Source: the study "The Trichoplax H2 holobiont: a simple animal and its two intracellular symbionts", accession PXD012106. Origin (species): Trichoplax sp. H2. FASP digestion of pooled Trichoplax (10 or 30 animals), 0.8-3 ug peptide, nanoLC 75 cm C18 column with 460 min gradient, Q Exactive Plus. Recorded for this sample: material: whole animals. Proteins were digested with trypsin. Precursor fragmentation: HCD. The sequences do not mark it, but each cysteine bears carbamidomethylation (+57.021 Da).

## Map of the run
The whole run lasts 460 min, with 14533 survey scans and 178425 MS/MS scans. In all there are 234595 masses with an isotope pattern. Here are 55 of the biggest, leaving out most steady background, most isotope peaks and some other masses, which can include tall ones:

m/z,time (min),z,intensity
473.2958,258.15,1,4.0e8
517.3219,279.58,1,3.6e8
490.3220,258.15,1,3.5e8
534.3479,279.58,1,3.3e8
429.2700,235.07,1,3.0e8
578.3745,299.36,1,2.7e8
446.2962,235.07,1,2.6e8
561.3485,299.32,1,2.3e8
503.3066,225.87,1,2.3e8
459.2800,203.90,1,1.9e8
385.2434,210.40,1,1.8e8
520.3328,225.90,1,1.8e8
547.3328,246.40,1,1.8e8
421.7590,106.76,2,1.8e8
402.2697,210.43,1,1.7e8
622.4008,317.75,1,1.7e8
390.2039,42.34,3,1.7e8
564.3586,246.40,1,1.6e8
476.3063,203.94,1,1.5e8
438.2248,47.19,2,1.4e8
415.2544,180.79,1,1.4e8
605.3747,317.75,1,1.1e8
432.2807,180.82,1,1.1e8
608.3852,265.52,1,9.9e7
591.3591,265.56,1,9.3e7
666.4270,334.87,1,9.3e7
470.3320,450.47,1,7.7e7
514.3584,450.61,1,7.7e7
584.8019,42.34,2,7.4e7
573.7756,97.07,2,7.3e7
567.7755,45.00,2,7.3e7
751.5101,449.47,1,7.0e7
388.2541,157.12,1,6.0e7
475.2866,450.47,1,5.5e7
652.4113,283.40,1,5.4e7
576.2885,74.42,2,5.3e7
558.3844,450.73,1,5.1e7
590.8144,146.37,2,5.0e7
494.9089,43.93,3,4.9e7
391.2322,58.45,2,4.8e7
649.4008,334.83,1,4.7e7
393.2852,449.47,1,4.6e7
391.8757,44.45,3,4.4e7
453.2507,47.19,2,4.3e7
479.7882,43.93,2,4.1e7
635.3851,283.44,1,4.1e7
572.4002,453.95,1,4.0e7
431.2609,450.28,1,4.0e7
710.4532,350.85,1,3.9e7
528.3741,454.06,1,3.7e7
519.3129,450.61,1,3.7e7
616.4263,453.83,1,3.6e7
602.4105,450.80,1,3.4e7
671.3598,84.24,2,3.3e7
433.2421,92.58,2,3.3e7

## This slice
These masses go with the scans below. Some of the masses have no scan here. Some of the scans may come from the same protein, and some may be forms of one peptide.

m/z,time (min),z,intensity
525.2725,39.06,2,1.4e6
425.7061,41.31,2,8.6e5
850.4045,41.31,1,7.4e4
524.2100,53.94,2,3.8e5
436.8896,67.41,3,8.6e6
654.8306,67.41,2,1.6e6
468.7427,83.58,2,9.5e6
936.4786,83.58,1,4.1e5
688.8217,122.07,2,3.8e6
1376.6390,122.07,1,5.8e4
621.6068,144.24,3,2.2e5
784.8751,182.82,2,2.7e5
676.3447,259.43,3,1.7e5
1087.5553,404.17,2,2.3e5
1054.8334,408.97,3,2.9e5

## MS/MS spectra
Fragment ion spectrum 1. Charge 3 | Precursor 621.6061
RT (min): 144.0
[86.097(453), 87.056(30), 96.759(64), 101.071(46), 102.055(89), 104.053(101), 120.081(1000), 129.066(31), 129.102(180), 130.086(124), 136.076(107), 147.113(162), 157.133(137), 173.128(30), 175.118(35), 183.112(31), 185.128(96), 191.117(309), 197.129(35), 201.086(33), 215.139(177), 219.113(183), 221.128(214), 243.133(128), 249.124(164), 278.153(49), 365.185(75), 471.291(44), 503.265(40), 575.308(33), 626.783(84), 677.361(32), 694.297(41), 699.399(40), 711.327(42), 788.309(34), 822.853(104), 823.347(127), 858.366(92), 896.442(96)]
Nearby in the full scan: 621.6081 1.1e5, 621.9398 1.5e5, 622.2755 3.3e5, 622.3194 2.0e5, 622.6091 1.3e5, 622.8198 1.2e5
Annotation: y1 +K 147.113; y2 +M 278.153; y3 +S 365.185; y12++ 694.297; y14++ +EQ 822.853; y15++ +A 858.366; b2 +FA 219.113; y1-H2O 129.102; y1-NH3 130.086; a2 191.117; internal AE 201.086; imm. Q 101.071; imm. E 102.055; imm. M 104.053; imm. F 120.081; imm. Y 136.076
Match: FAEQAERYDDMAASMK (90%)
Source protein: 14-3-3 domain-containing protein (TRIADDRAFT_63361, B3S468, Trichoplax adhaerens)

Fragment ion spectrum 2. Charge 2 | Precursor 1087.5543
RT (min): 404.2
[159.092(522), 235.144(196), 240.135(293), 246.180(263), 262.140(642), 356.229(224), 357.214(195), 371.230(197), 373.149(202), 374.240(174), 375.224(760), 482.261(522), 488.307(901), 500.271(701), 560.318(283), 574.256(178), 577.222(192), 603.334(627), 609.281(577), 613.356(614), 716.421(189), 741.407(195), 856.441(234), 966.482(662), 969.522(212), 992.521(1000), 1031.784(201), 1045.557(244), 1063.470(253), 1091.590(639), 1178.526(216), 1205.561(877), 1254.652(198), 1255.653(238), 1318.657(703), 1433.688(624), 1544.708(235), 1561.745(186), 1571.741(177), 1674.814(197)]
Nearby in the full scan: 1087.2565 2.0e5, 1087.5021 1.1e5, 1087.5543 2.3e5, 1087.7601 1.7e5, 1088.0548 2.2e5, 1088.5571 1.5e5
Annotation: y2 +DK 262.140; y3 +L 375.224; y4 +L 488.307; y5 +D 603.334; y6 +L 716.421; y9 +DDV 1045.557; y10 +C 1205.561; y11 +I 1318.657; y12 +D 1433.688; y13 +Q 1561.745; y14 +L 1674.814; y16++ +KE 966.482; b3 +IEK 371.230; b4 +E 500.271; b5 +L 613.356; b6 +Q 741.407; b7 +D 856.441; b8 +I 969.522; b13 1571.741; y3-H2O 357.214; y13-NH3 1544.708; b4-H2O 482.261
Match: IEKELQDICDDVLDLLDK (90%)
Source protein: 14-3-3 domain-containing protein (TRIADDRAFT_63361, B3S468, Trichoplax adhaerens)

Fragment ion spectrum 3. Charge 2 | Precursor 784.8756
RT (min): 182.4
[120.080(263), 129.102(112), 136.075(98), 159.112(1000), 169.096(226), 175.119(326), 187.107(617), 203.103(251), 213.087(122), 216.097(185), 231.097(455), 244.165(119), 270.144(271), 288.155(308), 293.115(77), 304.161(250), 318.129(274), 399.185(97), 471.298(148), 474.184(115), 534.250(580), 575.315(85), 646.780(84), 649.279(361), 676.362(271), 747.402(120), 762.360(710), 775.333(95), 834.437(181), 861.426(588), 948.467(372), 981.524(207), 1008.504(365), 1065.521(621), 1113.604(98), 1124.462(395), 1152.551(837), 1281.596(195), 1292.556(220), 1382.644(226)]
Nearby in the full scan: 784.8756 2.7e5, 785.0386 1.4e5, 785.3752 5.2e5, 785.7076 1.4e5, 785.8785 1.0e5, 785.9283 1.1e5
Annotation: y1 +R 175.119; y2 +E 304.161; y4 +TE 534.250; y5 +D 649.279; y6 +L 762.360; y7 +V 861.426; y8 +F 1008.504; y9 +G 1065.521; y10 +S 1152.551; y11 +E 1281.596; y12 +T 1382.644; b2 +SV 187.107; b3 +T 288.155; b2-H2O 169.096; b3-H2O 270.144; b4-H2O 399.185; a2 159.112; internal TE-CO 203.103; internal TE-H2O 213.087; internal TE 231.097; internal TES 318.129; imm. F 120.080
Match: SVTESGFVLDTEER (99%)
Source protein: 14-3-3 domain-containing protein (TRIADDRAFT_63361, B3S468, Trichoplax adhaerens)
Apparently also in the isolation window: YRNEPDSFDPAINSATTEAVR, charge 3, m/z 785.04; its peaks: y5 575.315; y6 676.362; y7 747.402; b6 775.333; y8 834.437; b9 1124.462; b11 1292.556

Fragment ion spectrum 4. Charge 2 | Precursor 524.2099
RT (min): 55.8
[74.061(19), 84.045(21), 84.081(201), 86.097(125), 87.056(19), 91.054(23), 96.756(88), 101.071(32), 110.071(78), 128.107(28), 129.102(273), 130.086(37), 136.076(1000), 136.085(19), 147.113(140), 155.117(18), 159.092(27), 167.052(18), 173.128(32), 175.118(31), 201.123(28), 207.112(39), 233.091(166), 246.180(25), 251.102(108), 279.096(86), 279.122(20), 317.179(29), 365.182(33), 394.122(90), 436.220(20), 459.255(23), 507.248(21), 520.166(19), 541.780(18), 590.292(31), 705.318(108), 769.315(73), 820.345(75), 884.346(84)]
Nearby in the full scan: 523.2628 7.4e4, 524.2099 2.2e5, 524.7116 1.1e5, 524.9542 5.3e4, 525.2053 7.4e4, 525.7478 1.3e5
Annotation: y1 +K 147.113; y3 +SM 365.182; y4 +A 436.220; y7 +DM(ox)A 769.315; y8 +D 884.346; b2 +YD 279.096; b3 +D 394.122; y1-H2O 129.102; y1-NH3 130.086; y6-CH4SO 590.292; y7-CH4SO 705.318; y8-CH4SO 820.345; a2 251.102; imm. K-NH3 84.081; imm. Y 136.076
Match: YDDM(ox)AASMK (99%)
Source protein: 14-3-3 domain-containing protein (TRIADDRAFT_63361, B3S468, Trichoplax adhaerens)

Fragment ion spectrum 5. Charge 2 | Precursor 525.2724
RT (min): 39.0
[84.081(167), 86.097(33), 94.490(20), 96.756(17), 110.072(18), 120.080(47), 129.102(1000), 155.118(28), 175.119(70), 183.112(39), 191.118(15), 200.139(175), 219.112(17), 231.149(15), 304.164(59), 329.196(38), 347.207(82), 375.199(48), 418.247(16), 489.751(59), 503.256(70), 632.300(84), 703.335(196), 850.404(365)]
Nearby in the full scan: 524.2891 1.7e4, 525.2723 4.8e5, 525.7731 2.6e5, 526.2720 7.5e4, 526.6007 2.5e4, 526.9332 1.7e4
Annotation: y1 +R 175.119; y2 +E 304.164; y3 +A 375.199; y4 +Q 503.256; y5 +E 632.300; y6 +A 703.335; y7 +F 850.404; y8++ +K 489.751; b2 +AK 200.139; b3 +F 347.207; b4 +A 418.247; b2-NH3 183.112; b3-H2O 329.196; internal FA-CO 191.118; internal FA 219.112; imm. K-NH3 84.081; imm. F 120.080
Match: AKFAEQAER (99%)
Source protein: 14-3-3 domain-containing protein (TRIADDRAFT_63361, B3S468, Trichoplax adhaerens)

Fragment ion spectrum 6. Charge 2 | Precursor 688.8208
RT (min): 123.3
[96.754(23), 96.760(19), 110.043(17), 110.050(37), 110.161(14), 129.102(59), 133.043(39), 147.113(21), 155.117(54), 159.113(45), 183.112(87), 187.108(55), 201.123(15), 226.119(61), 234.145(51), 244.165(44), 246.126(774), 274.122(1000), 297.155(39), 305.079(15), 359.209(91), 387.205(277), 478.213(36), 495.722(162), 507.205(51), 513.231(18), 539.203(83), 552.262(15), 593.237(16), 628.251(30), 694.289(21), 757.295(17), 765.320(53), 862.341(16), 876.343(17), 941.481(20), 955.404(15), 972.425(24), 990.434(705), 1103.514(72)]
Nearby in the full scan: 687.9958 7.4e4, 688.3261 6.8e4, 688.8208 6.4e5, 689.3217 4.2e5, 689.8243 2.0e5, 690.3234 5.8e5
Annotation: y1 +K 147.113; y2 +S 234.145; y4 +DE 478.213; y5 +D 593.237; y6 +T 694.289; y7 +A 765.320; y9 +PQ 990.434; y9++ 495.722; y10 +I 1103.514; y10++ 552.262; b2 +CL 274.122; b3 +I 387.205; y1-H2O 129.102; y9-H2O 972.425; a1 133.043; a2 246.126; a3 359.209; internal PQ 226.119; internal PQA 297.155; internal PQATD 513.231; internal PQATDD 628.251
Match: CLIPQATDDESK (99%)
Source protein: 14-3-3 domain-containing protein (TRIADDRAFT_63361, B3S468, Trichoplax adhaerens)

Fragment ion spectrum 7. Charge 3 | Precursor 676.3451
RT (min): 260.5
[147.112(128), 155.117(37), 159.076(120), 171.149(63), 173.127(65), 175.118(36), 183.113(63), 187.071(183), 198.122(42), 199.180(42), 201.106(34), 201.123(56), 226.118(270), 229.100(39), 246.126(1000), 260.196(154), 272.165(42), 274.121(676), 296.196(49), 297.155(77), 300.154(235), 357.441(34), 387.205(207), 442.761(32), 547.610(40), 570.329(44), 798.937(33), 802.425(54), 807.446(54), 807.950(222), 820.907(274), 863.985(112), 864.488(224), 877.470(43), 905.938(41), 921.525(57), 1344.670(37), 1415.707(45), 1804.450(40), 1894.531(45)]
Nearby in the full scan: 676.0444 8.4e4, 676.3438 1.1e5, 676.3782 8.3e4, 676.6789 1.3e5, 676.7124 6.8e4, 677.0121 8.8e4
Against scan 6, this peptide measures about 650.39 Da heavier. The peaks in common include scan 6's b2, b3 and y1. Shifted by that mass, divided by the ion's charge: scan 6's y6 to 1344.670 (y11 here), y7 to 1415.707 (y12 here), y9++ to 820.907 (y14++ here).
Annotation: y1 +K 147.112; y2 +L 260.196; y4 +FY 570.329; y7++ +SKV 442.761; y11 1344.670; y12 +A 1415.707; y14++ +PQ 820.907; y14+++ 547.610; b2 +CL 274.121; b3 +I 387.205; a2 246.126; internal PQ-CO 198.122; internal PQ 226.118; internal PQA 297.155
Match: CLIPQATDDESKVFYLK (99%)
Source protein: 14-3-3 domain-containing protein (TRIADDRAFT_63361, B3S468, Trichoplax adhaerens)

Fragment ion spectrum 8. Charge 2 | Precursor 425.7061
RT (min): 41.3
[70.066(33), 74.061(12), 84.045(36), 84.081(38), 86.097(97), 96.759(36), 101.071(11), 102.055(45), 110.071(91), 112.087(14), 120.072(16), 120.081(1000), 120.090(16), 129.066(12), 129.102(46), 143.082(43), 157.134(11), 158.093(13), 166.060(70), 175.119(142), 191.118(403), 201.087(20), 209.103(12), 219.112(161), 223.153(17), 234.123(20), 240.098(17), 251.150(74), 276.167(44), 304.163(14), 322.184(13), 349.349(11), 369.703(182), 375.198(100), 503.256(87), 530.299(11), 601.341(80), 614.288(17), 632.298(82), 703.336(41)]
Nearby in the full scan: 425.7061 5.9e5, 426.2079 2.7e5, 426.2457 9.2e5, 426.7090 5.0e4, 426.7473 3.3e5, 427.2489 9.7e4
Relative to scan 5, this peptide measures about 199.13 Da lighter. Shared peaks include scan 5's y1, y2, y3, y4, y5 and y6. Moved by the same mass: that scan's b4 to 219.112 (b2 here).
Annotation: y1 +R 175.119; y2 +E 304.163; y3 +A 375.198; y4 +Q 503.256; y5 +E 632.298; y6 +A 703.336; b2 +FA 219.112; y1-NH3 158.093; y5-H2O 614.288; a2 191.118; internal AE 201.087; imm. E-H2O 84.045; imm. Q 101.071; imm. E 102.055; imm. R-NH3 112.087; imm. F 120.081
Match: FAEQAER (99%)
Source protein: 14-3-3 domain-containing protein (TRIADDRAFT_63361, B3S468, Trichoplax adhaerens)

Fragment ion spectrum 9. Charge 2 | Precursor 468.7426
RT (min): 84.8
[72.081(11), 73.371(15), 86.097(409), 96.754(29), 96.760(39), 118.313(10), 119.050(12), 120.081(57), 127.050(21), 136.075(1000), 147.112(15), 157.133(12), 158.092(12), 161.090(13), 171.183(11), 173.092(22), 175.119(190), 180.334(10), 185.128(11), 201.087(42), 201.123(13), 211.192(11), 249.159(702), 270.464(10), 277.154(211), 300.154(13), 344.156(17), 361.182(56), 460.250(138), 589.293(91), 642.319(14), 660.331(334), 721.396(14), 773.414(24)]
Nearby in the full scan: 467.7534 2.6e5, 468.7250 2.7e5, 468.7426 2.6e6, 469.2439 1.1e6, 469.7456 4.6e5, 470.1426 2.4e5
Annotation: y1 +R 175.119; y3 +AD 361.182; y4 +V 460.250; y5 +E 589.293; y6 +A 660.331; y7 +L 773.414; b2 +YL 277.154; y1-NH3 158.092; y3-NH3 344.156; y6-H2O 642.319; a2 249.159; internal LA-CO 157.133; internal AE-CO 173.092; internal LA 185.128; internal AE 201.087; internal AEV 300.154; imm. V 72.081; imm. L/I 86.097; imm. Y 136.075
Match: YLAEVADR (99%)
Source protein: 14-3-3 domain-containing protein (TRIADDRAFT_63361, B3S468, Trichoplax adhaerens)

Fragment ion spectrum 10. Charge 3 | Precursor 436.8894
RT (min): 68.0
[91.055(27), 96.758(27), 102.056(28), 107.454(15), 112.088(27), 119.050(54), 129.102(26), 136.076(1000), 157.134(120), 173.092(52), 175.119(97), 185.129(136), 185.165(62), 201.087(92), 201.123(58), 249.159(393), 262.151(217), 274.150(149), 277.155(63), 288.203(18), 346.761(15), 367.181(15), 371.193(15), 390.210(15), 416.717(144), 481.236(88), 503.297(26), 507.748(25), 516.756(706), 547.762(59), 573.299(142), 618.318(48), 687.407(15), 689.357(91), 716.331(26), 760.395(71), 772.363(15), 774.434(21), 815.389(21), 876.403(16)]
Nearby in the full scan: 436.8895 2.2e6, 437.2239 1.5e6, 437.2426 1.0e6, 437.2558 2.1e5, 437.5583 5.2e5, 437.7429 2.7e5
Annotation: y1 +R 175.119; y2 +S 262.151; y4++ +RE 274.150; y6++ +AD 367.181; y7++ +V 416.717; y8++ +E 481.236; y9++ +A 516.756; y10++ +L 573.299; b2 +YL 277.155; y6-NH3 716.331; y9-H2O++ 507.748; a2 249.159; internal LA-CO 157.134; internal AE-CO 173.092; internal LA 185.129; internal AE 201.087; internal AEVA 371.193; imm. E 102.056; imm. R-NH3 112.088; imm. Y 136.076
Match: YLAEVADRESR (99%)
Source protein: 14-3-3 domain-containing protein (TRIADDRAFT_63361, B3S468, Trichoplax adhaerens)

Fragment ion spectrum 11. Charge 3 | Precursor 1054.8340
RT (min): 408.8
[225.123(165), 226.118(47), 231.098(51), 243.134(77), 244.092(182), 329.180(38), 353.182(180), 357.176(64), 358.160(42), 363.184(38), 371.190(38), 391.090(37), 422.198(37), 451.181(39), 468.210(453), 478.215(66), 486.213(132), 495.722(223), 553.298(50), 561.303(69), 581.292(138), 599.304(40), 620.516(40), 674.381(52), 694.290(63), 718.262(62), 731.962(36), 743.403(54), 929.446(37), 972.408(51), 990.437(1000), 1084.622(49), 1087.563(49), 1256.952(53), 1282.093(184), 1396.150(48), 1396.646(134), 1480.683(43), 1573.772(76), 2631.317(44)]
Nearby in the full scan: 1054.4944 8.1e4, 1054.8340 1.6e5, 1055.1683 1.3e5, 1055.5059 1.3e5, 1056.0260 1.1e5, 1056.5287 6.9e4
Annotation: y3 +ESK 363.184; y4 +D 478.215; y6 +TD 694.290; y9 +PQA 990.437; y9++ 495.722; y22++ 1282.093; y24++ +DI 1396.150; b2 +EL 243.134; b3 +Q 371.190; b4 +D 486.213; b5 +I 599.304; y4-NH3++ 231.098; y9-H2O 972.408; b2-H2O 225.123; b3-H2O 353.182; b4-H2O 468.210; b5-H2O 581.292; internal PQ 226.118; internal QD 244.092; internal LQD 357.176; internal CDD 391.090; y24++ iso1 1396.646
Match: ELQDICDDVLDLLDKCLIPQATDDESK picked at isotope +1 (90%)
Source protein: 14-3-3 domain-containing protein (TRIADDRAFT_63361, B3S468, Trichoplax adhaerens)

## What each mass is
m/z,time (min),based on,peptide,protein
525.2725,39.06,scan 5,AKFAEQAER,14-3-3 domain-containing protein (B3S468)
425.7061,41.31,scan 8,FAEQAER,14-3-3 domain-containing protein (B3S468)
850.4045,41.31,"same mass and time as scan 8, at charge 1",FAEQAER,14-3-3 domain-containing protein (B3S468)
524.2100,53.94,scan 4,YDDM(ox)AASMK,14-3-3 domain-containing protein (B3S468)
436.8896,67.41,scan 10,YLAEVADRESR,14-3-3 domain-containing protein (B3S468)
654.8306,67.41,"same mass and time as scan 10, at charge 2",YLAEVADRESR,14-3-3 domain-containing protein (B3S468)
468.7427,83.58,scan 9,YLAEVADR,14-3-3 domain-containing protein (B3S468)
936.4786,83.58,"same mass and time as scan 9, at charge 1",YLAEVADR,14-3-3 domain-containing protein (B3S468)
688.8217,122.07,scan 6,CLIPQATDDESK,14-3-3 domain-containing protein (B3S468)
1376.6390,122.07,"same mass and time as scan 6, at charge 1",CLIPQATDDESK,14-3-3 domain-containing protein (B3S468)
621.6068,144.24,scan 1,FAEQAERYDDMAASMK,14-3-3 domain-containing protein (B3S468)
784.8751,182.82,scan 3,SVTESGFVLDTEER,14-3-3 domain-containing protein (B3S468)
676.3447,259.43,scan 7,CLIPQATDDESKVFYLK,14-3-3 domain-containing protein (B3S468)
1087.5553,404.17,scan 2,IEKELQDICDDVLDLLDK,14-3-3 domain-containing protein (B3S468)
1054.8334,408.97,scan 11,ELQDICDDVLDLLDKCLIPQATDDESK picked at isotope +1,14-3-3 domain-containing protein (B3S468)

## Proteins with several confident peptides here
- Scans 1, 2, 3, 4, 5, 6, 7, 8, 9, 10 and 11: 11 peptides of 14-3-3 domain-containing protein (TRIADDRAFT_63361, B3S468, Trichoplax adhaerens). These scans cover residues 11-42, 90-124 and 132-142 of its 246 residues.